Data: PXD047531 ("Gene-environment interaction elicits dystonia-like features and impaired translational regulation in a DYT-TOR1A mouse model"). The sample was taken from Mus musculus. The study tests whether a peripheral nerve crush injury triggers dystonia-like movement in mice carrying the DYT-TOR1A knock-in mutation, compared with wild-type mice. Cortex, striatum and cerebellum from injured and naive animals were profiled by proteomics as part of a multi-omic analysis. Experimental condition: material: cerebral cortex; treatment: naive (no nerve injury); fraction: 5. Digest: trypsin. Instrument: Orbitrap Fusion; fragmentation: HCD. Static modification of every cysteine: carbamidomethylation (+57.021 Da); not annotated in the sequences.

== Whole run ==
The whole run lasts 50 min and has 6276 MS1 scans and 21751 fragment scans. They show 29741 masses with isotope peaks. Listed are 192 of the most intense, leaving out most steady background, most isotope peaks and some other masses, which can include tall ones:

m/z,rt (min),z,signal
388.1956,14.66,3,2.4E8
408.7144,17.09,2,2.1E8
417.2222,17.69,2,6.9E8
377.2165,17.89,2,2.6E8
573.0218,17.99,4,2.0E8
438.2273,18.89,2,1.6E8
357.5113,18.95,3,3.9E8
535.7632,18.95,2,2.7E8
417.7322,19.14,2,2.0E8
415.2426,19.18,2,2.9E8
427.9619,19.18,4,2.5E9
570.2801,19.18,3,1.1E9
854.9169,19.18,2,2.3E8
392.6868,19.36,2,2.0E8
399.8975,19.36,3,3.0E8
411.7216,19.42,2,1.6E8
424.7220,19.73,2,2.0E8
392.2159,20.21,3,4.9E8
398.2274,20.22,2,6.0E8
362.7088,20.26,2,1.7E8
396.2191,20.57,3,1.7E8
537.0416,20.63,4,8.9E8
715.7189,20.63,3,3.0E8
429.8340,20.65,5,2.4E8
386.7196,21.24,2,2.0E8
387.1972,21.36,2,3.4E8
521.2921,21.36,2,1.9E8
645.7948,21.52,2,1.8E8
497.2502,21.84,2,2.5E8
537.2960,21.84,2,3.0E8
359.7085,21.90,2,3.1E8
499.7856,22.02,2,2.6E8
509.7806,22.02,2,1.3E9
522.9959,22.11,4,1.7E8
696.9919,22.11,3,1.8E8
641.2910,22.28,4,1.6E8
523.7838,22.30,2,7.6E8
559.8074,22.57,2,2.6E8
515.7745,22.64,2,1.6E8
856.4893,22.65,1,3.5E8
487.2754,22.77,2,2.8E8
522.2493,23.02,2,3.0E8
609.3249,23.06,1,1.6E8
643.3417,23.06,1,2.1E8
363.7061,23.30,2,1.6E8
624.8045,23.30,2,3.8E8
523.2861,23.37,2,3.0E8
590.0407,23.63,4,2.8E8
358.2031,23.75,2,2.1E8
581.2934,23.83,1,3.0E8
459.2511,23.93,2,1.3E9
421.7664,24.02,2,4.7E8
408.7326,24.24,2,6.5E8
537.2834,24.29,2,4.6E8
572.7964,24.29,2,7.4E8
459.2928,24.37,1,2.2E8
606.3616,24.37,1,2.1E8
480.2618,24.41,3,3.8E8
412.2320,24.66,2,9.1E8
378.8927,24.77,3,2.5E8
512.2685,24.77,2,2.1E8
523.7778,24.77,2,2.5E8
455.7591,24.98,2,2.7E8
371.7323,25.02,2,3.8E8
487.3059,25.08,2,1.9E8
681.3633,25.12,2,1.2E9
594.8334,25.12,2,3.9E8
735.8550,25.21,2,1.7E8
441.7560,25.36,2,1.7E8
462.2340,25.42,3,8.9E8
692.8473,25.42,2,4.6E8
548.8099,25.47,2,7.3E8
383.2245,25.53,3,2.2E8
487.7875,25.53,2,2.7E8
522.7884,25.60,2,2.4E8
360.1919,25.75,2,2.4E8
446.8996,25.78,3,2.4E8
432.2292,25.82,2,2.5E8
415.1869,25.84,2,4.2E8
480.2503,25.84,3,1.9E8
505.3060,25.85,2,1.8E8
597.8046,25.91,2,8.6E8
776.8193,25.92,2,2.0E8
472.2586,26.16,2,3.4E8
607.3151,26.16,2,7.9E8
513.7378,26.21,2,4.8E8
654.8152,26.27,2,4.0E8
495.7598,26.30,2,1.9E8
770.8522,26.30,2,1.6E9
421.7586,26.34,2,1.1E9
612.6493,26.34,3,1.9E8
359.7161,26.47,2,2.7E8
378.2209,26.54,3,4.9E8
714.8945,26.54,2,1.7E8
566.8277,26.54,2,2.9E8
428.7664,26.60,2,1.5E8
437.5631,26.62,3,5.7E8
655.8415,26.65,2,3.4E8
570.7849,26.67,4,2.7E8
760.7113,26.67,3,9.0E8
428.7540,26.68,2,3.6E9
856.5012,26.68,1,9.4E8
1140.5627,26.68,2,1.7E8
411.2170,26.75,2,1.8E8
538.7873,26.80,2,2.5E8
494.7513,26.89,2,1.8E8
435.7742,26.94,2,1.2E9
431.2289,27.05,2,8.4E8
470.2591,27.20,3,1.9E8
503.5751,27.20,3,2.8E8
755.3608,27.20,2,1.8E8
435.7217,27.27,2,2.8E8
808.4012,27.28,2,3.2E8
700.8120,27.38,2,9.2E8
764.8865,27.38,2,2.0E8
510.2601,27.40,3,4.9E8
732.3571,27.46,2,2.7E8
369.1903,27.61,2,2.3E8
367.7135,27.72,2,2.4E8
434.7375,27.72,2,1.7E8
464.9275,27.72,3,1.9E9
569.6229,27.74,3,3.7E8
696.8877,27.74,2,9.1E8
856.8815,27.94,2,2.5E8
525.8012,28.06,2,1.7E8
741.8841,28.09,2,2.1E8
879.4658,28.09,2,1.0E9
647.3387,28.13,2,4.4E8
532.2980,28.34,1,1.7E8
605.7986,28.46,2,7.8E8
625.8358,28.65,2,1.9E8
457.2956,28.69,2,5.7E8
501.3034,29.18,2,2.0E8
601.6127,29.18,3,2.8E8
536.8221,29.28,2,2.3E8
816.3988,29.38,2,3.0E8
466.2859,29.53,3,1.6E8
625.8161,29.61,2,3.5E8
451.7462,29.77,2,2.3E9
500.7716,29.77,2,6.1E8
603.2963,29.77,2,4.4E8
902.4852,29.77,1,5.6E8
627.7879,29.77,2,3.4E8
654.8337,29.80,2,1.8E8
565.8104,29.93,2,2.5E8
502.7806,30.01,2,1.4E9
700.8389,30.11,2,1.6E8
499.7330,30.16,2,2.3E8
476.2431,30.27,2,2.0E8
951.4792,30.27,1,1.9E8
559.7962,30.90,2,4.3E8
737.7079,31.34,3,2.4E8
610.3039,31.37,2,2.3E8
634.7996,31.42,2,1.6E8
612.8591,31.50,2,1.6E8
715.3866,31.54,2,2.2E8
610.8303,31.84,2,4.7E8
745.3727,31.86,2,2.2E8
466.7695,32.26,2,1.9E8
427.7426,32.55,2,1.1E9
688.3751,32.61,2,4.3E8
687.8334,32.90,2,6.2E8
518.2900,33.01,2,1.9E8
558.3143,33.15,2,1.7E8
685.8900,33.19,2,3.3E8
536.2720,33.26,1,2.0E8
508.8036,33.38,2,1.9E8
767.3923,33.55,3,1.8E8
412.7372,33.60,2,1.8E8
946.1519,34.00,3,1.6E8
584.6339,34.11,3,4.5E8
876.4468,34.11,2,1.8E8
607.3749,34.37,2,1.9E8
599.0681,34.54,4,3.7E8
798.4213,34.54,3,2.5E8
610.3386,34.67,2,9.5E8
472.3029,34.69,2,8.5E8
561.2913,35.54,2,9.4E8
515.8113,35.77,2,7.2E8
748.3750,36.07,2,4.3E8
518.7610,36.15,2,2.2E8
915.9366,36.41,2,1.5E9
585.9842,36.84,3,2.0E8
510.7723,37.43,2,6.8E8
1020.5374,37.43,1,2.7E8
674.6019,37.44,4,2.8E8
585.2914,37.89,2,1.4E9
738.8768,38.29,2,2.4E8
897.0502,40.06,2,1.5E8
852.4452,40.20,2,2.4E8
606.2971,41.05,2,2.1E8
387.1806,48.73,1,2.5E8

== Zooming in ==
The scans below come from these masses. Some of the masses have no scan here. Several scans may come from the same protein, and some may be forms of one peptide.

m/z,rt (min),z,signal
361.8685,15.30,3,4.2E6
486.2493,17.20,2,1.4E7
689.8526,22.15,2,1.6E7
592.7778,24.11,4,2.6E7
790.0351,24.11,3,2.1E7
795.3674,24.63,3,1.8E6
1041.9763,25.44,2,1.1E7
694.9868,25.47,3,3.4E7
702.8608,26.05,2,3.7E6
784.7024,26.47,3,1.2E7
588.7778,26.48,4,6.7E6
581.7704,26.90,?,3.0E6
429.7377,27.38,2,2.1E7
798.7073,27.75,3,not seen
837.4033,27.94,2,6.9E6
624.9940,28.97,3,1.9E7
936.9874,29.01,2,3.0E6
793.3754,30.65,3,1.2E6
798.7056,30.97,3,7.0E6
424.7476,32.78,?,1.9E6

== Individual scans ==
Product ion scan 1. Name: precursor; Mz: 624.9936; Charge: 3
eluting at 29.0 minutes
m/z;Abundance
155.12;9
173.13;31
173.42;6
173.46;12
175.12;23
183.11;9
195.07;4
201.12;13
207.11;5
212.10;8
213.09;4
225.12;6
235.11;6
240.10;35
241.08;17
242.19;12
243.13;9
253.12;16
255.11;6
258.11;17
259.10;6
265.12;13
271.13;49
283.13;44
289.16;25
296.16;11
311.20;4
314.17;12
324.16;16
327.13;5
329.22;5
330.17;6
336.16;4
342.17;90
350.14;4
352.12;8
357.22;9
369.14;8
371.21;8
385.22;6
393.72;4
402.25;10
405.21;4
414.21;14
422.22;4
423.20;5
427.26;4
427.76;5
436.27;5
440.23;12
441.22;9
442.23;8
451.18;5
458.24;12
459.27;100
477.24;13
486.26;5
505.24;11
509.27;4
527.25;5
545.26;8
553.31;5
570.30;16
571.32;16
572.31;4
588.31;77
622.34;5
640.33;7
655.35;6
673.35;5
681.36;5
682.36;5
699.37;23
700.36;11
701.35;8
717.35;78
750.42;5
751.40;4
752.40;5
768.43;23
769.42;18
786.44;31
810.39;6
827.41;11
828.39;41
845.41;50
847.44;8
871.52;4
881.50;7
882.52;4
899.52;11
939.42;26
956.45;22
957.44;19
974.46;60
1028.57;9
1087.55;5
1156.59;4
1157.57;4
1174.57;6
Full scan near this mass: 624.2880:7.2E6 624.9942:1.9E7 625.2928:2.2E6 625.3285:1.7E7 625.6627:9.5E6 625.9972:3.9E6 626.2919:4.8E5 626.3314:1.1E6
ID: LKSIEQSIEQEEGLNR, probability 99%
Source protein: Syntaxin-1A (Stx1a, O35526)
Fragment matches: [(459.27, "y4+"), (717.35, "y6+"), (588.31, "y5+"), (974.46, "y8+"), (845.41, "y7+"), (828.39, "y7-NH3+"), (240.10, "internal EQ-H2O"), (173.13, "internal SI-CO"), (786.44, "b7+"), (289.16, "y2+"), (175.12, "y1+"), (768.43, "b7-H2O+"), (956.45, "y8-H2O+"), (957.44, "y8-NH3+"), (241.08, "internal EE-H2O"), (258.11, "internal EQ"), (570.30, "y5-H2O+"), (414.21, "y7-H2O++"), (201.12, "internal SI"), (242.19, "b2+"), (899.52, "b8+"), (827.41, "y7-H2O+"), (402.25, "y3+"), (1028.57, "b9+"), (243.13, "internal IE"), (183.11, "internal SI-H2O"), (259.10, "internal EE"), (225.12, "internal IE-H2O"), (330.17, "internal SIE"), (1174.57, "y10+"), (385.22, "y3-NH3+"), (329.22, "b3+"), (1087.55, "y9+"), (393.72, "b7++"), (311.20, "b3-H2O+")]

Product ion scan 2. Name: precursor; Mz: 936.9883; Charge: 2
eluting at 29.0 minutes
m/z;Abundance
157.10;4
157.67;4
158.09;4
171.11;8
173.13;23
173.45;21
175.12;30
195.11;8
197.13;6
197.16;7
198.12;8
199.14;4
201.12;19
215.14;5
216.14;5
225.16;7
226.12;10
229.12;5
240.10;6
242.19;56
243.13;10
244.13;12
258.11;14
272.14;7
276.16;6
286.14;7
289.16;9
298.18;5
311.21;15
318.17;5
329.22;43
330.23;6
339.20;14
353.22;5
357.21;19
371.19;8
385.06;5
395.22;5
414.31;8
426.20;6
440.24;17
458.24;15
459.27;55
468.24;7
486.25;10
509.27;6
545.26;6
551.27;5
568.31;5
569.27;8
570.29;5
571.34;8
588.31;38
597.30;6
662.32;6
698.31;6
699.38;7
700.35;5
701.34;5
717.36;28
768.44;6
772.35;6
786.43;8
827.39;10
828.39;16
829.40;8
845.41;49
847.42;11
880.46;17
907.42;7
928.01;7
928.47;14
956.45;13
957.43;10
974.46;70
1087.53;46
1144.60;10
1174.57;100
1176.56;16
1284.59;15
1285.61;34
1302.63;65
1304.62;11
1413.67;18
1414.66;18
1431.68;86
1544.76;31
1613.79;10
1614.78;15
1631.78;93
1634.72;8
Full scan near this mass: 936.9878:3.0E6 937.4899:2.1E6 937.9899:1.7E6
Same neutral mass as scan 1, in a different charge state and at about the same time. The peaks in common include that scan's y2+, y4+, y5+, y6+, y7+, y8+, y9+ and y10+.
ID: LKSIEQSIEQEEGLNR, probability 99%
Source protein: Syntaxin-1A (Stx1a, O35526)
Fragment matches: [(1174.57, "y10+"), (1631.78, "y14+"), (1431.68, "y12+"), (974.46, "y8+"), (1302.63, "y11+"), (242.19, "b2+"), (459.27, "y4+"), (845.41, "y7+"), (1087.53, "y9+"), (329.22, "b3+"), (588.31, "y5+"), (1285.61, "y11-NH3+"), (1544.76, "y13+"), (175.12, "y1+"), (717.36, "y6+"), (173.13, "internal SI-CO"), (201.12, "internal SI"), (1414.66, "y12-NH3+"), (1413.67, "y12-H2O+"), (880.46, "y15++"), (828.39, "y7-NH3+"), (1614.78, "y14-NH3+"), (311.21, "b3-H2O+"), (928.47, "prec-NH3++"), (258.11, "internal EQ"), (956.45, "y8-H2O+"), (1613.79, "y14-H2O+"), (957.43, "y8-NH3+"), (243.13, "internal IE"), (827.39, "y7-H2O+"), (289.16, "y2+"), (786.43, "b7+"), (571.34, "b5+"), (171.11, "internal GL"), (371.19, "internal IEQ"), (198.12, "internal KS-H2O"), (272.14, "y2-NH3+"), (225.16, "b2-NH3+"), (768.44, "b7-H2O+"), (240.10, "internal EQ-H2O"), (215.14, "internal IE-CO"), (216.14, "internal KS"), (570.29, "y5-H2O+"), (158.09, "y1-NH3+")]

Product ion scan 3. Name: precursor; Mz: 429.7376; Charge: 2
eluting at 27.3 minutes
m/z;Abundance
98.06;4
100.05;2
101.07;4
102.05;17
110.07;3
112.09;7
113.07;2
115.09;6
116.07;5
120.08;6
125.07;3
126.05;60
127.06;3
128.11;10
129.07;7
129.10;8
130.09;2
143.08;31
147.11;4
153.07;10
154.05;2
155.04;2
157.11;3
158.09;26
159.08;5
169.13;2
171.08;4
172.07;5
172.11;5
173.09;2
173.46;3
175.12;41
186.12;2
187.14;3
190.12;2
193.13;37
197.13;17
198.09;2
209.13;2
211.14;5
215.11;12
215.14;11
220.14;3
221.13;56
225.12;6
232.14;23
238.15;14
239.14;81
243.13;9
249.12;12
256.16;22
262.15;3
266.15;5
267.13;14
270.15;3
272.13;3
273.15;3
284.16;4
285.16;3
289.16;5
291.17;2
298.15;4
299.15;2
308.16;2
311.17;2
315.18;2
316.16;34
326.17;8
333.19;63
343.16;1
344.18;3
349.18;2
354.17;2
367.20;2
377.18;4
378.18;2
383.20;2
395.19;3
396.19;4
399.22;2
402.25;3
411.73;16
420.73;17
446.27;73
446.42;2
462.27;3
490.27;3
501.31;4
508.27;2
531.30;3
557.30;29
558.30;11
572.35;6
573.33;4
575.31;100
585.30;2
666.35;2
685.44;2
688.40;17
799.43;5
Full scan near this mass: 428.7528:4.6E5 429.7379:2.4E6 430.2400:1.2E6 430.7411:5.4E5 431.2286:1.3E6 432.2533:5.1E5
ID: (ac)-QLEITGR, probability 75%
Source protein: Syntaxin-1A (Stx1a, O35526) (or a close relative), if the peptide is right
Fragment matches: [(575.31, "y5+"), (446.27, "y4+"), (333.19, "y3+"), (175.12, "y1+"), (316.16, "y3-NH3+"), (143.08, "a1+"), (557.30, "y5-H2O+"), (158.09, "y1-NH3+"), (232.14, "y2+"), (256.16, "a2+"), (102.05, "E immonium"), (420.73, "prec-H2O++"), (688.40, "y6+"), (267.13, "b2-NH3+"), (215.11, "y2-NH3+"), (243.13, "internal LE"), (112.09, "R-NH3 immonium"), (225.12, "internal LE-H2O"), (266.15, "b2-H2O+"), (159.08, "internal TG"), (101.07, "Q immonium"), (284.16, "b2+"), (171.08, "b1+"), (395.19, "b3-H2O+"), (157.11, "y1-H2O+"), (508.27, "b4-H2O+"), (315.18, "y3-H2O+"), (666.35, "b6-H2O+")]

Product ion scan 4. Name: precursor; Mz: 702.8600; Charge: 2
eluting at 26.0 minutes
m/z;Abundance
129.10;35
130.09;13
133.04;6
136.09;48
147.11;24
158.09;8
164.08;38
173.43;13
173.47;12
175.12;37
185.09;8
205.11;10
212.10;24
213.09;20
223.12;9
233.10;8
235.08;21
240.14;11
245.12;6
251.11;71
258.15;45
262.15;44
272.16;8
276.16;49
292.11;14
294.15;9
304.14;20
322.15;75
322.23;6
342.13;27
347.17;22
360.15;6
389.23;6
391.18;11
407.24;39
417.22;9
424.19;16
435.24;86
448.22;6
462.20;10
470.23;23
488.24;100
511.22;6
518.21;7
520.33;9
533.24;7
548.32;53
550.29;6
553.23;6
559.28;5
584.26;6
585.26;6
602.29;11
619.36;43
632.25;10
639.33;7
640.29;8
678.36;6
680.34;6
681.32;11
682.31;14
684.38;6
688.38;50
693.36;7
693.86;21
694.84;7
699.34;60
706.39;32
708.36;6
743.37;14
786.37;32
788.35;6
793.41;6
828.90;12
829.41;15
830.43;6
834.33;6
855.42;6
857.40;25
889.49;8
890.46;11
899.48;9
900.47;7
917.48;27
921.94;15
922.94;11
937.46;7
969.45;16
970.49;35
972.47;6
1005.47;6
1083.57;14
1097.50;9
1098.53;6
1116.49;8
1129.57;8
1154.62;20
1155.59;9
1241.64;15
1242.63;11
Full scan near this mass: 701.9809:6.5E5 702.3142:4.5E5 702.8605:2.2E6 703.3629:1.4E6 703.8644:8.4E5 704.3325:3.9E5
ID: (+26)-HSAILASPNPDEK, probability 90%
Source protein: Syntaxin-1A (Stx1a, O35526)
Fragment matches: [(488.24, "y4+"), (435.24, "b4+"), (322.15, "b3+"), (251.11, "b2+"), (699.34, "y6+"), (548.32, "b5+"), (688.38, "b7-H2O+"), (276.16, "y2+"), (136.09, "a1+"), (258.15, "y2-H2O+"), (619.36, "b6+"), (407.24, "a4+"), (164.08, "b1+"), (970.49, "y9+"), (129.10, "y1-H2O+"), (706.39, "b7+"), (786.37, "y7+"), (342.13, "internal PDE"), (917.48, "b9+"), (857.40, "y8+"), (212.10, "internal PN"), (147.11, "y1+"), (470.23, "y4-H2O+"), (693.86, "prec-H2O++"), (304.14, "b3-H2O+"), (213.09, "internal PD"), (1154.62, "y11+"), (424.19, "internal PNPD"), (1241.64, "y12+"), (682.31, "y6-NH3+"), (1083.57, "y10+"), (130.09, "y1-NH3+"), (681.32, "y6-H2O+"), (391.18, "y3+"), (602.29, "y5+"), (417.22, "b4-H2O+"), (520.33, "a5+"), (223.12, "a2+"), (899.48, "b9-H2O+"), (1129.57, "b11+"), (889.49, "a9+"), (185.09, "internal SP"), (272.16, "internal SAI"), (233.10, "b2-H2O+"), (900.47, "b9-NH3+"), (585.26, "y5-NH3+"), (553.23, "internal PNPDE")]

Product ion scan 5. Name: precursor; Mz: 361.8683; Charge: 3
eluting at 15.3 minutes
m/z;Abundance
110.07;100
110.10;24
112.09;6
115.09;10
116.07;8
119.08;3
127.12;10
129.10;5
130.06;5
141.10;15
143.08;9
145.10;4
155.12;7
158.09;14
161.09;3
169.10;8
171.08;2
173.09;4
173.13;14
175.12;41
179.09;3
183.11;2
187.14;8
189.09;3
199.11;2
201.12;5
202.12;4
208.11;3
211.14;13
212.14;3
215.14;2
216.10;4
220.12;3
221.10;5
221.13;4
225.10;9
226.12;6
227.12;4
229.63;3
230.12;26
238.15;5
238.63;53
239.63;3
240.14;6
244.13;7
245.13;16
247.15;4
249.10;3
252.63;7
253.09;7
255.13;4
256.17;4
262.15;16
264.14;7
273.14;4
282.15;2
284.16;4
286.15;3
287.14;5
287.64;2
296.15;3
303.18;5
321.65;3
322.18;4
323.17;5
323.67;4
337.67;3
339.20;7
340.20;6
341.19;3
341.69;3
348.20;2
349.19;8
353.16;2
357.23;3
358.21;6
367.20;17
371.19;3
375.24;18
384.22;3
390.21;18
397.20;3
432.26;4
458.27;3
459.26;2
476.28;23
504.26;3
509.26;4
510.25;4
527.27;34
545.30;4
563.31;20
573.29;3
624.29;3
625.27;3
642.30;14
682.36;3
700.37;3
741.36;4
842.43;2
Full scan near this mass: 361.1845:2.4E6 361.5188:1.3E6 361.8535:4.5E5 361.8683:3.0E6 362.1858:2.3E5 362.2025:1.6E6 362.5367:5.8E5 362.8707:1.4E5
ID: (+26)-KTQHSTLSR, probability 85%
Source protein: Syntaxin-1A (Stx1a, O35526) (or a close relative)
Fragment matches: [(110.07, "H immonium"), (175.12, "y1+"), (476.28, "y4+"), (563.31, "y5+"), (375.24, "y3+"), (367.20, "b3-NH3+"), (262.15, "y2+"), (245.13, "y2-NH3+"), (158.09, "y1-NH3+"), (173.13, "internal LS-CO"), (127.12, "a1+"), (225.10, "internal HS"), (187.14, "internal TL-CO"), (155.12, "b1+"), (252.63, "b4-NH3++"), (358.21, "y3-NH3+"), (112.09, "R-NH3 immonium"), (201.12, "internal LS"), (238.15, "b2-H2O+"), (256.17, "b2+"), (545.30, "y5-H2O+"), (189.09, "internal ST"), (341.69, "y6-H2O++"), (296.15, "b5-NH3++"), (504.26, "b4-NH3+"), (682.36, "y6-H2O+"), (161.09, "internal ST-CO"), (357.23, "y3-H2O+"), (700.37, "y6+"), (458.27, "y4-H2O+"), (384.22, "b3+"), (171.08, "internal ST-H2O"), (183.11, "internal LS-H2O"), (215.14, "internal TL"), (459.26, "y4-NH3+")]

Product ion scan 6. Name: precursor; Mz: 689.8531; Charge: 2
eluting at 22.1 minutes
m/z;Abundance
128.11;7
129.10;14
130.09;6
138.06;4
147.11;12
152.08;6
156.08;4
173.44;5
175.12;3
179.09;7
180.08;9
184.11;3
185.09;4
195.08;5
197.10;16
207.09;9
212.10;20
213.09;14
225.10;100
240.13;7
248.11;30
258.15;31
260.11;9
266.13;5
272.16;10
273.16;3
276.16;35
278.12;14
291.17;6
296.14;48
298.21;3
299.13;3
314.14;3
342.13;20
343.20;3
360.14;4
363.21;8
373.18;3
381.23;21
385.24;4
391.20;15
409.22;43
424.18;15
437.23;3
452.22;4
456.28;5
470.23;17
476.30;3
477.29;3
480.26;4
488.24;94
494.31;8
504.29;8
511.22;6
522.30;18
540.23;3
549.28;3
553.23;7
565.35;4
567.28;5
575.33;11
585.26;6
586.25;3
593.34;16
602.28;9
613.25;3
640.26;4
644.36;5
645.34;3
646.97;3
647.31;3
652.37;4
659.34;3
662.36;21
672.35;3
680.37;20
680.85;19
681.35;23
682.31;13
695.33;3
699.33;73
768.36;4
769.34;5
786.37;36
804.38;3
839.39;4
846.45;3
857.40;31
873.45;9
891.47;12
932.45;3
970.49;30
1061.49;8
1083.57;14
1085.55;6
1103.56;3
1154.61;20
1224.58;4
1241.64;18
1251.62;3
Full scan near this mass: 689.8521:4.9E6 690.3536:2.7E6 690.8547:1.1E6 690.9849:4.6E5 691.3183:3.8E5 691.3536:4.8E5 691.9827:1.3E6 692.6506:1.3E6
Compared with scan 4, the neutral mass is about 26.01 Da lighter. Shared peaks include that scan's y5+, y6+, y7+, y8+, y9+, y10+, y11+ and y12+. Moved by the same mass: scan 4's b2+ to 225.10, b3+ to 296.14, b4+ to 409.22, b5+ to 522.30, b6+ to 593.34.
ID: HSAILASPNPDEK, probability 99%
Source protein: Syntaxin-1A (Stx1a, O35526)
Fragment matches: [(225.10, "b2+"), (488.24, "y4+"), (699.33, "y6+"), (296.14, "b3+"), (409.22, "b4+"), (786.37, "y7+"), (276.16, "y2+"), (258.15, "y2-H2O+"), (857.40, "y8+"), (970.49, "y9+"), (681.35, "prec-H2O++ 13C"), (662.36, "b7-H2O+"), (381.23, "a4+"), (1154.61, "y11+"), (342.13, "internal PDE"), (212.10, "internal PN"), (680.37, "b7+"), (680.85, "prec-H2O++"), (1241.64, "y12+"), (522.30, "b5+"), (470.23, "y4-H2O+"), (593.34, "b6+"), (197.10, "a2+"), (424.18, "internal PNPD"), (1083.57, "y10+"), (213.09, "internal PD"), (129.10, "y1-H2O+"), (278.12, "b3-H2O+"), (682.31, "y6-NH3+"), (147.11, "y1+"), (891.47, "b9+"), (575.33, "b6-H2O+"), (272.16, "internal SAI"), (602.28, "y5+"), (207.09, "b2-H2O+"), (873.45, "b9-H2O+"), (504.29, "b5-H2O+"), (494.31, "a5+"), (130.09, "y1-NH3+"), (585.26, "y5-NH3+"), (1085.55, "b11-H2O+"), (769.34, "y7-NH3+"), (385.24, "internal SAIL"), (839.39, "y8-H2O+"), (185.09, "internal SP"), (768.36, "y7-H2O+"), (1103.56, "b11+"), (299.13, "internal SPN"), (184.11, "internal PN-CO"), (373.18, "y3-H2O+"), (298.21, "internal AIL"), (437.23, "b9-H2O++")]

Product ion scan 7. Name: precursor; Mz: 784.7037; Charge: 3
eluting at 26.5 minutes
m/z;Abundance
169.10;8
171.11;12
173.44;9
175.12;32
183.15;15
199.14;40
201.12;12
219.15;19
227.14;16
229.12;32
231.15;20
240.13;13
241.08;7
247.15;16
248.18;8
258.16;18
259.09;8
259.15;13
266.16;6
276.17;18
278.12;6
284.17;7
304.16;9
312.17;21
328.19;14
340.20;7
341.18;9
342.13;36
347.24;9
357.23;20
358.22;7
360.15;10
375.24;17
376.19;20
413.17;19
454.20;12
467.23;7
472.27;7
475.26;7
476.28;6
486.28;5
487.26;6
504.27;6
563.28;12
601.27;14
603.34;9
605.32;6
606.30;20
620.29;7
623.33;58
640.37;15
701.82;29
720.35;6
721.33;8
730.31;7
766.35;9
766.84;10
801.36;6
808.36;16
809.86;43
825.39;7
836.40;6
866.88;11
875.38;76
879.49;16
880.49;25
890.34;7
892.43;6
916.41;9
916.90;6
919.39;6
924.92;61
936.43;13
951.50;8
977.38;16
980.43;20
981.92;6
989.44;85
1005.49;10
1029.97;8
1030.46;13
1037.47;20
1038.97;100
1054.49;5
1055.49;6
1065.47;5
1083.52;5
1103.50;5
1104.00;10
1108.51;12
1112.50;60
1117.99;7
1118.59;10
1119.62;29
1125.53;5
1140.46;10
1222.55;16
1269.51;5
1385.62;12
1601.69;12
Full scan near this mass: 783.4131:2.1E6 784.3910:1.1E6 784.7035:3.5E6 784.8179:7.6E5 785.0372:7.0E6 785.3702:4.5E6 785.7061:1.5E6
ID: KFVEVMSEYNATQSDYRER, probability 99%
Source protein: Syntaxin-1A (Stx1a, O35526)
Fragment matches: [(1038.97, "y17++"), (989.44, "y16++"), (875.38, "y14++"), (924.92, "y15++"), (1112.50, "y18++"), (623.33, "y4+"), (809.86, "y13++"), (175.12, "y1+"), (229.12, "internal VE"), (701.82, "y11++"), (312.17, "y4++"), (606.30, "y4-NH3+"), (376.19, "internal FVE"), (1037.47, "y8-NH3+"), (980.43, "y16-H2O++"), (357.23, "b3-H2O+"), (219.15, "internal FV-CO"), (258.16, "b2-H2O+"), (276.17, "b2+"), (375.24, "b3+"), (247.15, "internal FV"), (1222.55, "y10-NH3+"), (808.36, "y6-NH3+"), (328.19, "internal VEV"), (259.15, "b2-NH3+"), (1030.46, "y17-NH3++"), (936.43, "y7-NH3+"), (201.12, "internal VE-CO"), (1108.51, "y9-NH3+"), (1601.69, "y13-NH3+"), (1385.62, "y11-NH3+"), (866.88, "y14-NH3++"), (1104.00, "y18-NH3++"), (916.41, "y15-NH3++"), (766.35, "y12++"), (304.16, "y2+"), (347.24, "a3+"), (248.18, "a2+"), (1029.97, "y17-H2O++"), (721.33, "y5-NH3+"), (467.23, "b8-NH3++"), (620.29, "y10++"), (475.26, "internal FVEV"), (825.39, "y6+"), (801.36, "y13-NH3++"), (1055.49, "y8+ 13C"), (605.32, "y4-H2O+"), (720.35, "y5-H2O+"), (278.12, "internal YN"), (1054.49, "y8+"), (486.28, "b4-H2O+"), (1103.50, "y18-H2O++"), (1125.53, "y9+")]

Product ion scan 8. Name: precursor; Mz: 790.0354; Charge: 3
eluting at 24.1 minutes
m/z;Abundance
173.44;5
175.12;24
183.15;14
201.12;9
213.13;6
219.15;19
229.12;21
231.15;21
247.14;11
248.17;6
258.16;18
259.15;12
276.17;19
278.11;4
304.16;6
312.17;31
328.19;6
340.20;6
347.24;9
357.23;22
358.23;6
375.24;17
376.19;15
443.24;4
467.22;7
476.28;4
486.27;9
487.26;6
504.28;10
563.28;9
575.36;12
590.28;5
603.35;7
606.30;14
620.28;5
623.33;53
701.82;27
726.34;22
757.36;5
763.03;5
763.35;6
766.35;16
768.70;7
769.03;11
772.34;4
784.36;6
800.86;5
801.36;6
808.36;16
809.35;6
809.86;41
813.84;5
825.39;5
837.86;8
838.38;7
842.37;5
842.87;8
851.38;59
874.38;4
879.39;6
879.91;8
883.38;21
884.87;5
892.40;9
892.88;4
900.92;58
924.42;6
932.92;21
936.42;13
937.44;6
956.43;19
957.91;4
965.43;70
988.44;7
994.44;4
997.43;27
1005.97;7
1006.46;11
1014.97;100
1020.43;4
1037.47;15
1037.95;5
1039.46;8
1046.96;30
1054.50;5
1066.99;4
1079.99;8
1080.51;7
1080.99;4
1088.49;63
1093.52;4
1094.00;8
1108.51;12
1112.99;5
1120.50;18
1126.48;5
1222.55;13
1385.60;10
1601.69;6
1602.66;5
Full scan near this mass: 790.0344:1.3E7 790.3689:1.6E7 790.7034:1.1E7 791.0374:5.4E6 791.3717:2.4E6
Against scan 7, the neutral mass is about 16.00 Da heavier. Recurring here: scan 7's y2+, y4+, y4++, y6+, y8+, y11++, y12++ and y13++. Shifted by that mass, divided by the ion's charge: scan 7's y14++ to 883.38, y15++ to 932.92, y16++ to 997.43, y17++ to 1046.96, y18++ to 1120.50.
ID: KFVEVM(ox)SEYNATQSDYRER, probability 99%
Source protein: Syntaxin-1A (Stx1a, O35526)
Fragment matches: [(1014.97, "y17-CH4SO++"), (965.43, "y16-CH4SO++"), (1088.49, "b18-H2O++"), (851.38, "y14-CH4SO++"), (900.92, "y15-CH4SO++"), (623.33, "y4+"), (809.86, "y13++"), (312.17, "y4++"), (1046.96, "y17++"), (701.82, "y11++"), (997.43, "y16++"), (175.12, "y1+"), (357.23, "b3-H2O+"), (883.38, "y14++"), (932.92, "y15++"), (229.12, "internal VE"), (219.15, "internal FV-CO"), (276.17, "b2+"), (258.16, "b2-H2O+"), (1120.50, "y18++"), (375.24, "b3+"), (766.35, "y12++"), (808.36, "y6-NH3+"), (1037.47, "y8-NH3+"), (376.19, "internal FVE"), (606.30, "y4-NH3+"), (936.42, "y7-NH3+"), (1222.55, "y10-NH3+"), (1108.51, "y9-NH3+"), (575.36, "a5+"), (259.15, "b2-NH3+"), (247.14, "internal FV"), (769.03, "prec-CH4SO+++ 13C"), (504.28, "b4+"), (1385.60, "y11-NH3+"), (347.24, "a3+"), (486.27, "b4-H2O+"), (563.28, "y9++"), (201.12, "internal VE-CO"), (988.44, "y16-H2O++"), (603.35, "b5+"), (768.70, "prec-CH4SO+++"), (801.36, "y13-H2O++ 13C"), (248.17, "a2+"), (304.16, "y2+"), (763.35, "b13-H2O++"), (1601.69, "y13-NH3+"), (784.36, "prec-NH3+++"), (487.26, "b4-NH3+"), (328.19, "internal VEV"), (1054.50, "y8+"), (825.39, "y6+"), (800.86, "y13-H2O++"), (443.24, "y3-NH3+"), (278.11, "internal YN"), (874.38, "y14-H2O++")]

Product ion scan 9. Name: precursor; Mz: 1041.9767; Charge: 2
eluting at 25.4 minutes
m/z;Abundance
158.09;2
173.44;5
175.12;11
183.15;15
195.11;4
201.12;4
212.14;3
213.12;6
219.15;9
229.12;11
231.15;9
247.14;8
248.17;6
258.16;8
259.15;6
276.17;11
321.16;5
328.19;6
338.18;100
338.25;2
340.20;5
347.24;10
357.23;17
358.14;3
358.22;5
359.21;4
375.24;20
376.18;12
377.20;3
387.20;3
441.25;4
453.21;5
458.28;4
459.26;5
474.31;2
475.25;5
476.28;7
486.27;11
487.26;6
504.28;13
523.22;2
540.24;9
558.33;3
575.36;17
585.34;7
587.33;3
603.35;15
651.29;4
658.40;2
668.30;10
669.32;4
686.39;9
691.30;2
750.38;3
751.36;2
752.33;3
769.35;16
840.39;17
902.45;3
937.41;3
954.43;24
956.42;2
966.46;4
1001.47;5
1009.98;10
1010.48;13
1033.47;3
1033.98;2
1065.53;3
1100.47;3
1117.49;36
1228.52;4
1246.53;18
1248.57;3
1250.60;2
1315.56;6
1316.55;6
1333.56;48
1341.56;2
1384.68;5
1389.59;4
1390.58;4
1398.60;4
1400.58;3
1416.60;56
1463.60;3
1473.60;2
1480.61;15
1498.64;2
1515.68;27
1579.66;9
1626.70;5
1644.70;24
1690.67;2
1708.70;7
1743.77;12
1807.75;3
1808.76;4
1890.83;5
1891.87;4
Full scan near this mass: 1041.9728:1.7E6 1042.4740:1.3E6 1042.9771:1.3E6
Relative to scan 8, this peptide measures about 285.15 Da lighter. Recurring here: scan 8's b2+, b3+, b4+, b5+ and y1+. Moved by the same mass: scan 8's y4+ to 338.18 (y2+ here), y6+ to 540.24 (y4+ here), y8+ to 769.35 (y6+ here).
ID: KFVEVM(ox)SEYNATQSDYR, probability 99%
Source protein: Syntaxin-1A (Stx1a, O35526)
Fragment matches: [(338.18, "y2+"), (1416.60, "y12-CH4SO+"), (1333.56, "y11+"), (1117.49, "y9+"), (1515.68, "y13-CH4SO+"), (954.43, "y8+"), (1644.70, "y14-CH4SO+"), (375.24, "b3+"), (1246.53, "y10+"), (357.23, "b3-H2O+"), (840.39, "y7+"), (575.36, "a5+"), (769.35, "y6+"), (1480.61, "y12+"), (603.35, "b5+"), (1010.48, "prec-CH4SO++ 13C"), (504.28, "b4+"), (1743.77, "y15-CH4SO+"), (175.12, "y1+"), (276.17, "b2+"), (229.12, "internal VE"), (486.27, "b4-H2O+"), (347.24, "a3+"), (668.30, "y5+"), (1009.98, "prec-CH4SO++"), (686.39, "b6-CH4SO+"), (540.24, "y4+"), (1579.66, "y13+"), (219.15, "internal FV-CO"), (258.16, "b2-H2O+"), (247.14, "internal FV"), (585.34, "b5-H2O+"), (1708.70, "y14+"), (328.19, "internal VEV"), (1315.56, "y11-H2O+"), (259.15, "b2-NH3+"), (248.17, "a2+"), (321.16, "y2-NH3+"), (1890.83, "b16-H2O+"), (453.21, "y3+"), (201.12, "internal VE-CO"), (1228.52, "y10-H2O+"), (966.46, "b8+"), (1033.47, "prec-NH3++"), (750.38, "b6+"), (1100.47, "y9-NH3+"), (1065.53, "b9-CH4SO+"), (1250.60, "b11-CH4SO+"), (523.22, "y4-NH3+"), (158.09, "y1-NH3+")]

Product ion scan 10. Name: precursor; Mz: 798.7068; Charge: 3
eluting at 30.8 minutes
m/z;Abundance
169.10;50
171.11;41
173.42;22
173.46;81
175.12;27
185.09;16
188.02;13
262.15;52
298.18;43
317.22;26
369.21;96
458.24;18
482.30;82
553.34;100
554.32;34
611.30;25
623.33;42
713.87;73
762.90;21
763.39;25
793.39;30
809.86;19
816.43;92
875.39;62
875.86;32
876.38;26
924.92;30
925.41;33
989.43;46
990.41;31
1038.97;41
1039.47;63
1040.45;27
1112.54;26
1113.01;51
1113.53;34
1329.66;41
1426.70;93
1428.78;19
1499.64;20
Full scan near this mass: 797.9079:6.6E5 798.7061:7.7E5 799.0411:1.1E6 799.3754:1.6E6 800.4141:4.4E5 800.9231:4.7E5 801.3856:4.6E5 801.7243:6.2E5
Compared with scan 7, the neutral mass is about 42.01 Da heavier. Shared peaks include scan 7's y1+, y4+, y13++, y14++, y15++, y16++ and y17++.
ID: (ac)-KFVEVMSEYNATQSDYRER, probability 70% / K(ac)FVEVMSEYNATQSDYRER, probability 20%
The site of the modification is ambiguous.
Source protein: Syntaxin-1A (Stx1a, O35526)
Fragment matches (top candidate): [(1039.47, "y17++ 13C"), (875.39, "y14++"), (989.43, "y16++"), (623.33, "y4+"), (171.11, "b1+"), (1038.97, "y17++"), (924.92, "y15++"), (175.12, "y1+"), (611.30, "y10-H2O++"), (809.86, "y13++")]

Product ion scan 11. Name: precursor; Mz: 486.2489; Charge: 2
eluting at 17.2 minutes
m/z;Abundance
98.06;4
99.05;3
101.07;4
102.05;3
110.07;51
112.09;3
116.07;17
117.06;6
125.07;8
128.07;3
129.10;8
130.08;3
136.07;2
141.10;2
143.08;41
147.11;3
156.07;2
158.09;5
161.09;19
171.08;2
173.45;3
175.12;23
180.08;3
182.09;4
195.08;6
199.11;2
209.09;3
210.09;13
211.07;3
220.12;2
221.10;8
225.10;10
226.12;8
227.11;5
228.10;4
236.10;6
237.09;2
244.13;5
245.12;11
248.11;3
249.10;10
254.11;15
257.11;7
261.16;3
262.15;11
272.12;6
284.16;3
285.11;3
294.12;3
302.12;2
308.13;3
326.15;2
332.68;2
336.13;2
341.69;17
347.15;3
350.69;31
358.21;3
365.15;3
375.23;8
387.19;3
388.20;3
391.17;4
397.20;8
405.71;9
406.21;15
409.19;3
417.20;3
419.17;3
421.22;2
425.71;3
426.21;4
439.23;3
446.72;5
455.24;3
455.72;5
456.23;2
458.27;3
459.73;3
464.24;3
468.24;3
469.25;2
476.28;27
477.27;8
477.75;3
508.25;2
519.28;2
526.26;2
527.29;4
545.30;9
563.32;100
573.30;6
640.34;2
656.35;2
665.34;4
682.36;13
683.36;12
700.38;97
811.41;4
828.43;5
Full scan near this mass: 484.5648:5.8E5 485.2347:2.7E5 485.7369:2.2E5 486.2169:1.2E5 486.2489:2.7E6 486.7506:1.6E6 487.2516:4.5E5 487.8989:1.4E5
Compared with scan 5, this peptide measures about 112.10 Da lighter. The peaks in common include that scan's y1+, y2+, y3+, y4+, y5+ and y6+. Moved by the same mass: scan 5's b3+ to 272.12 (b2+ here).
ID: (ac)-TQHSTLSR, probability 90%
Source protein: Syntaxin-1A (Stx1a, O35526) (or a close relative)
Fragment matches: [(563.32, "y5+"), (700.38, "y6+"), (110.07, "H immonium"), (350.69, "y6++"), (476.28, "y4+"), (175.12, "y1+"), (341.69, "y6-H2O++"), (116.07, "a1+"), (254.11, "b2-H2O+"), (406.21, "y7-NH3++"), (682.36, "y6-H2O+"), (683.36, "y6-NH3+"), (245.12, "y2-NH3+"), (262.15, "y2+"), (225.10, "internal HS"), (405.71, "y7-H2O++"), (545.30, "y5-H2O+"), (375.23, "y3+"), (272.12, "b2+"), (158.09, "y1-NH3+"), (828.43, "y7+"), (244.13, "a2+"), (101.07, "Q immonium"), (811.41, "y7-NH3+"), (391.17, "b3-H2O+"), (112.09, "R-NH3 immonium"), (458.27, "y4-H2O+"), (358.21, "y3-NH3+"), (439.23, "internal HSTL")]

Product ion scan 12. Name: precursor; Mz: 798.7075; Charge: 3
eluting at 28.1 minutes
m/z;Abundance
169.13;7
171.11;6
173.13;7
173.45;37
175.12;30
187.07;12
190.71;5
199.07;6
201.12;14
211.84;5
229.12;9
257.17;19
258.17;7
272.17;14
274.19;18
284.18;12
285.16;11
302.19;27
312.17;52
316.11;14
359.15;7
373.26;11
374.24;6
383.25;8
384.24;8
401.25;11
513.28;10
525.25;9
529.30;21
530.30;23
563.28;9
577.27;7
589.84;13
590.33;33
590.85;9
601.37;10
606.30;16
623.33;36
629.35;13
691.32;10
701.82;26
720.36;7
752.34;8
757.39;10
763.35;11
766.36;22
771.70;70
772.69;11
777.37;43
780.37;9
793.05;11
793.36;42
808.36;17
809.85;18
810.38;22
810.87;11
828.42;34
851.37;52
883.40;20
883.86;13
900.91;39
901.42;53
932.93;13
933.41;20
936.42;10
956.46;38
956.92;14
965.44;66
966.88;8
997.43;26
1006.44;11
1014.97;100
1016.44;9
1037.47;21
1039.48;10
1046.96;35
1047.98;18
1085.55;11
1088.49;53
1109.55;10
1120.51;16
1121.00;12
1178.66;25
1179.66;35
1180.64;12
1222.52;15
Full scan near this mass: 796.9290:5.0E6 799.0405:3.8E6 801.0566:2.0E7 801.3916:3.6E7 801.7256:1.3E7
ID: (+26)-KFVEVM(ox)SEYNATQSDYRER, probability 40%
Source protein: Syntaxin-1A (Stx1a, O35526), if the peptide is right
Fragment matches: [(1014.97, "y17-CH4SO++"), (965.44, "y16-CH4SO++"), (312.17, "y4++"), (777.37, "prec-CH4SO+++"), (623.33, "y4+"), (1046.96, "y17++"), (175.12, "y1+"), (302.19, "b2+"), (701.82, "y11++"), (997.43, "y16++"), (530.30, "b4+"), (1037.47, "y8-NH3+"), (809.85, "y13++"), (274.19, "a2+"), (808.36, "y6-NH3+"), (1120.51, "y18++"), (606.30, "y4-NH3+"), (284.18, "b2-H2O+"), (285.16, "b2-NH3+"), (936.42, "y7-NH3+"), (513.28, "b4-NH3+")]

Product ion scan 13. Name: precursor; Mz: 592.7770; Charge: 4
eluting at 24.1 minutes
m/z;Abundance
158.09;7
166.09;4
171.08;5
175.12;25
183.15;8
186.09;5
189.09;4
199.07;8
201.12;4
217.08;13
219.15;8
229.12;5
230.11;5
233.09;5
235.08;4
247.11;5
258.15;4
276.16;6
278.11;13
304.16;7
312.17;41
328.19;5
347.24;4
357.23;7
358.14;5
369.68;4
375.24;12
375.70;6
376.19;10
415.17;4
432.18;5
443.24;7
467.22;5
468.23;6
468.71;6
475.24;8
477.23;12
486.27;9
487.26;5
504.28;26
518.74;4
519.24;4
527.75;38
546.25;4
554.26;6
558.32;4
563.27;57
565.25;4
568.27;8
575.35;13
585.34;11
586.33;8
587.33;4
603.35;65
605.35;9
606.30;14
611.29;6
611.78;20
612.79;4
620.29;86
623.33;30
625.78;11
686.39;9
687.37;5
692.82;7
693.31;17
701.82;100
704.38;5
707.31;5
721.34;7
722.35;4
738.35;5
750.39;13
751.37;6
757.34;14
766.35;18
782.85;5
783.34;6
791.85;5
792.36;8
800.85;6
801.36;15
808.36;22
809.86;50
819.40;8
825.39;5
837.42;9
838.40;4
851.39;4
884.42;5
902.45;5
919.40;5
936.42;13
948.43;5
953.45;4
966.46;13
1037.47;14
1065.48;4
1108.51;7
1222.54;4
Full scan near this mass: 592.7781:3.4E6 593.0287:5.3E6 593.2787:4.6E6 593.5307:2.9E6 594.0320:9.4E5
Same neutral mass as scan 8, in a different charge state and at about the same time. Recurring here: that scan's y2+, y4+, y4++, y6+, y9++, y11++, y12++ and y13++.
ID: KFVEVM(ox)SEYNATQSDYRER, probability 99%
Source protein: Syntaxin-1A (Stx1a, O35526)
Fragment matches: [(701.82, "y11++"), (620.29, "y10++"), (603.35, "b5+"), (563.27, "y9++"), (809.86, "y13++"), (312.17, "y4++"), (527.75, "y8++"), (623.33, "y4+"), (504.28, "b4+"), (175.12, "y1+"), (808.36, "y6-NH3+"), (611.78, "y10-NH3++"), (766.35, "y12++"), (693.31, "y11-NH3++"), (757.34, "y12-H2O++"), (606.30, "y4-NH3+"), (1037.47, "y8-NH3+"), (936.42, "y7-NH3+"), (966.46, "b8+"), (278.11, "internal YN"), (750.39, "b6+"), (477.23, "y7++"), (375.24, "b3+"), (585.34, "b5-H2O+"), (376.19, "internal FVE"), (486.27, "b4-H2O+"), (686.39, "b6-CH4SO+"), (837.42, "b7+"), (819.40, "b7-H2O+"), (586.33, "b5-NH3+"), (304.16, "y2+"), (158.09, "y1-NH3+"), (692.82, "y11-H2O++"), (357.23, "b3-H2O+"), (1108.51, "y9-NH3+"), (721.34, "y5-NH3+"), (443.24, "y3-NH3+"), (611.29, "y10-H2O++"), (800.85, "y13-H2O++"), (468.71, "y7-NH3++"), (554.26, "y9-H2O++"), (375.70, "b6++"), (468.23, "y7-H2O++"), (229.12, "internal VE"), (738.35, "y5+"), (487.26, "b4-NH3+"), (328.19, "internal VEV"), (825.39, "y6+"), (186.09, "internal NA"), (230.11, "internal TQ"), (201.12, "internal VE-CO"), (519.24, "y8-NH3++"), (347.24, "a3+"), (953.45, "y7+"), (1222.54, "y10-NH3+"), (518.74, "y8-H2O++"), (235.08, "internal M(ox)S"), (369.68, "y5++")]

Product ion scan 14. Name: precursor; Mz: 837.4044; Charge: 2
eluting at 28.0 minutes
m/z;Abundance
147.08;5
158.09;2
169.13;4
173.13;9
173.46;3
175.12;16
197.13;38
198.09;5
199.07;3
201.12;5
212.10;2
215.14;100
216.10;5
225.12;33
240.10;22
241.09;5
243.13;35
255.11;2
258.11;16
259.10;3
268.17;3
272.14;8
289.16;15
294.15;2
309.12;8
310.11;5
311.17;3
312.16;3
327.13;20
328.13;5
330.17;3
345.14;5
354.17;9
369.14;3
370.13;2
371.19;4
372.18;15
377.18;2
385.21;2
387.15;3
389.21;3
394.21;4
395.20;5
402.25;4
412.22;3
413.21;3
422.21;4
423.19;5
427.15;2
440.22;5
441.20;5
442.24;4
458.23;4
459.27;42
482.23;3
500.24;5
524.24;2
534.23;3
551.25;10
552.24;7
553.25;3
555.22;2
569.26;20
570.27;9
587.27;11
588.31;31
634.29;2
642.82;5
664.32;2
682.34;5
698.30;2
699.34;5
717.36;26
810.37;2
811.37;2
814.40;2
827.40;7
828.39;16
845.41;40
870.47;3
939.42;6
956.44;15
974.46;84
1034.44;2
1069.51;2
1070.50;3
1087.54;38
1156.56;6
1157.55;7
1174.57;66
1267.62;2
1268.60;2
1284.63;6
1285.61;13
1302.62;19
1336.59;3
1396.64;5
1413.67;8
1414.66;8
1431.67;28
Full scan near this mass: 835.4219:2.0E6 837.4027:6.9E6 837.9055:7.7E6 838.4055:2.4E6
Against scan 1, the neutral mass is about 199.16 Da lighter. The peaks in common include that scan's y3+, y4+, y5+, y6+, y7+, y8+, y9+ and y10+. Moved by the same mass: scan 1's b7+ to 587.27 (b5+ here).
ID: (ac)-SIEQSIEQEEGLNR, probability 80%
Source protein: Syntaxin-1A (Stx1a, O35526), if the peptide is right
Fragment matches: [(215.14, "a2+"), (974.46, "y8+"), (1174.57, "y10+"), (459.27, "y4+"), (845.41, "y7+"), (1087.54, "y9+"), (243.13, "b2+"), (225.12, "b2-H2O+"), (588.31, "y5+"), (1431.67, "y12+"), (717.36, "y6+"), (240.10, "internal EQ-H2O"), (569.26, "b5-H2O+"), (327.13, "internal EQS-H2O"), (1302.62, "y11+"), (175.12, "y1+"), (258.11, "internal EQ"), (372.18, "b3+"), (289.16, "y2+"), (956.44, "y8-H2O+"), (1285.61, "y11-NH3+"), (587.27, "b5+"), (354.17, "b3-H2O+"), (173.13, "internal SI-CO"), (1414.66, "y12-H2O+ 13C"), (272.14, "y2-NH3+"), (1413.67, "y12-H2O+"), (827.40, "y7-H2O+"), (1157.55, "y10-NH3+"), (1284.63, "y11-H2O+"), (1156.56, "y10-H2O+"), (216.10, "internal QS"), (642.82, "y11-H2O++"), (345.14, "internal EQS"), (198.09, "internal QS-H2O"), (699.34, "y6-H2O+"), (682.34, "b6-H2O+"), (201.12, "internal SI"), (500.24, "b4+"), (402.25, "y3+"), (371.19, "internal IEQ"), (1070.50, "y9-NH3+"), (482.23, "b4-H2O+"), (387.15, "internal EQE"), (330.17, "internal SIE"), (312.16, "internal SIE-H2O"), (369.14, "internal EQE-H2O"), (158.09, "y1-NH3+")]

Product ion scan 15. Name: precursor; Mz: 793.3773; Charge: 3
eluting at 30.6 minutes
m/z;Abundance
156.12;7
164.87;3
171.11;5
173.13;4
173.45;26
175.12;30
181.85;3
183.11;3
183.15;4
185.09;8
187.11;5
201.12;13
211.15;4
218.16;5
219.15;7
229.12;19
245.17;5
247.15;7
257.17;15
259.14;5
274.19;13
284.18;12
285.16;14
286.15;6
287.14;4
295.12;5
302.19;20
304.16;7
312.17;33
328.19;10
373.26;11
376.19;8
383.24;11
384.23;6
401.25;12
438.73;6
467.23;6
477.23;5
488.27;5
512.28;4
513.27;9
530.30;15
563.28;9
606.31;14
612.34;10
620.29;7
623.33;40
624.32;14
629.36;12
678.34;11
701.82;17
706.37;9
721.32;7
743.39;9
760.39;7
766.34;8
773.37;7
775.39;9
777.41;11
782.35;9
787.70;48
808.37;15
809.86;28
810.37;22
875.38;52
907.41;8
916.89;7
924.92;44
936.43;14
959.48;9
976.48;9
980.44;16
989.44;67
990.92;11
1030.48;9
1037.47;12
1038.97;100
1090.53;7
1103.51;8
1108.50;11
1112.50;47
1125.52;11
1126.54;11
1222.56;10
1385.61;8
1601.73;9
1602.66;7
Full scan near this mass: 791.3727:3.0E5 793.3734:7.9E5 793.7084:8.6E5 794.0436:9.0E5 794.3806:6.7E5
Relative to scan 7, the neutral mass is about 26.02 Da heavier. The peaks in common include that scan's y11++, y12++, y13++, y14++, y15++, y16++, y17++ and y18++. Shifted by that mass: scan 7's b2+ to 302.19, b3+ to 401.25.
ID: (+26)-KFVEVMSEYNATQSDYRER, probability 90%
Source protein: Syntaxin-1A (Stx1a, O35526)
Fragment matches: [(1038.97, "y17++"), (989.44, "y16++"), (875.38, "y14++"), (787.70, "prec-NH3+++"), (1112.50, "y18++"), (924.92, "y15++"), (623.33, "y4+"), (312.17, "y4++"), (175.12, "y1+"), (809.86, "y13++"), (302.19, "b2+"), (701.82, "y11++"), (980.44, "y16-H2O++"), (808.37, "y6-NH3+"), (530.30, "b4+"), (285.16, "b2-NH3+"), (606.31, "y4-NH3+"), (936.43, "y7-NH3+"), (274.19, "a2+"), (1037.47, "y8-NH3+"), (401.25, "b3+"), (629.36, "b5+"), (284.18, "b2-H2O+"), (383.24, "b3-H2O+"), (1108.50, "y9-NH3+"), (1125.52, "y9+"), (373.26, "a3+"), (612.34, "b5-NH3+"), (328.19, "internal VEV"), (1222.56, "y10-NH3+"), (513.27, "b4-NH3+"), (563.28, "y9++"), (976.48, "b8+"), (743.39, "b6-NH3+"), (376.19, "internal FVE"), (1103.51, "y18-H2O++"), (1385.61, "y11-NH3+"), (766.34, "y12++"), (247.15, "internal FV"), (721.32, "y5-NH3+"), (219.15, "internal FV-CO"), (304.16, "y2+"), (620.29, "y10++"), (286.15, "y2-H2O+"), (384.23, "b3-NH3+"), (477.23, "y7++"), (512.28, "b4-H2O+"), (287.14, "y2-NH3+")]

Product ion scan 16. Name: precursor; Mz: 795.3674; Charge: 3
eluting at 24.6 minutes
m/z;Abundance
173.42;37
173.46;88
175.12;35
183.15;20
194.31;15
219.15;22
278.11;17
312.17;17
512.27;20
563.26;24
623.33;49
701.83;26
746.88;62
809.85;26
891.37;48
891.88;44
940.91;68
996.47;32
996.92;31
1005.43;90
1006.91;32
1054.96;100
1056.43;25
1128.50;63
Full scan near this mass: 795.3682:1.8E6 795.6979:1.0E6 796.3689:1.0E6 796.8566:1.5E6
Relative to scan 7, this peptide measures about 31.99 Da heavier. Recurring here: scan 7's y1+, y4+, y4++, y11++ and y13++. Shifted by that mass, divided by the ion's charge: scan 7's y14++ to 891.37, y15++ to 940.91, y16++ to 1005.43, y17++ to 1054.96, y18++ to 1128.50.
ID: KFVEVM(diox)SEYNATQSDYRER, probability 90%
Source protein: Syntaxin-1A (Stx1a, O35526)
Fragment matches: [(1054.96, "y17++"), (1005.43, "y16++"), (940.91, "y15++"), (1128.50, "y18++"), (623.33, "y4+"), (891.37, "y14++"), (175.12, "y1+"), (996.92, "y16-NH3++"), (701.83, "y11++"), (809.85, "y13++"), (563.26, "y9++"), (278.11, "internal YN"), (312.17, "y4++")]

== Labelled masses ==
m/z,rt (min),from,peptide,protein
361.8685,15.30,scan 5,(+26)-KTQHSTLSR,Stx1a (or a close relative)
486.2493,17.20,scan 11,(ac)-TQHSTLSR,Stx1a (or a close relative)
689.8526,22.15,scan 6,HSAILASPNPDEK,Stx1a
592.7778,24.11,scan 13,KFVEVM(ox)SEYNATQSDYRER,Stx1a
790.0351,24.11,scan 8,KFVEVM(ox)SEYNATQSDYRER,Stx1a
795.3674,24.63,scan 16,KFVEVM(diox)SEYNATQSDYRER,Stx1a
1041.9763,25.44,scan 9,KFVEVM(ox)SEYNATQSDYR,Stx1a
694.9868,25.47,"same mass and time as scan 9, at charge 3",KFVEVM(ox)SEYNATQSDYR,Stx1a
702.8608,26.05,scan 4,(+26)-HSAILASPNPDEK,Stx1a
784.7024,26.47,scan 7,KFVEVMSEYNATQSDYRER,Stx1a
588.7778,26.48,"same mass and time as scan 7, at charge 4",KFVEVMSEYNATQSDYRER,Stx1a
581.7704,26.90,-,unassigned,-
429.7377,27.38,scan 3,(ac)-QLEITGR (uncertain),"Stx1a (or a close relative), if the peptide is right"
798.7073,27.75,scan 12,(+26)-KFVEVM(ox)SEYNATQSDYRER (only a guess),"Stx1a, if the peptide is right"
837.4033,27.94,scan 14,(ac)-SIEQSIEQEEGLNR (uncertain),"Stx1a, if the peptide is right"
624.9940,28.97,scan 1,LKSIEQSIEQEEGLNR,Stx1a
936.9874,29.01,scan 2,LKSIEQSIEQEEGLNR,Stx1a
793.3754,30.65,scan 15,(+26)-KFVEVMSEYNATQSDYRER,Stx1a
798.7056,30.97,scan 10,(ac)-KFVEVMSEYNATQSDYRER (site uncertain),Stx1a
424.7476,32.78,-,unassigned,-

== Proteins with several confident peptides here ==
- Scans 1, 2, 4, 5, 6, 7, 8, 9, 10, 11, 13, 15 and 16: 6 peptides of Syntaxin-1A (Stx1a, O35526). These scans cover residues 58-70, 93-108 and 117-144 of its 288 residues. 2 of the peptides could also come from a close relative. Scans 3, 12 and 14 may belong here too.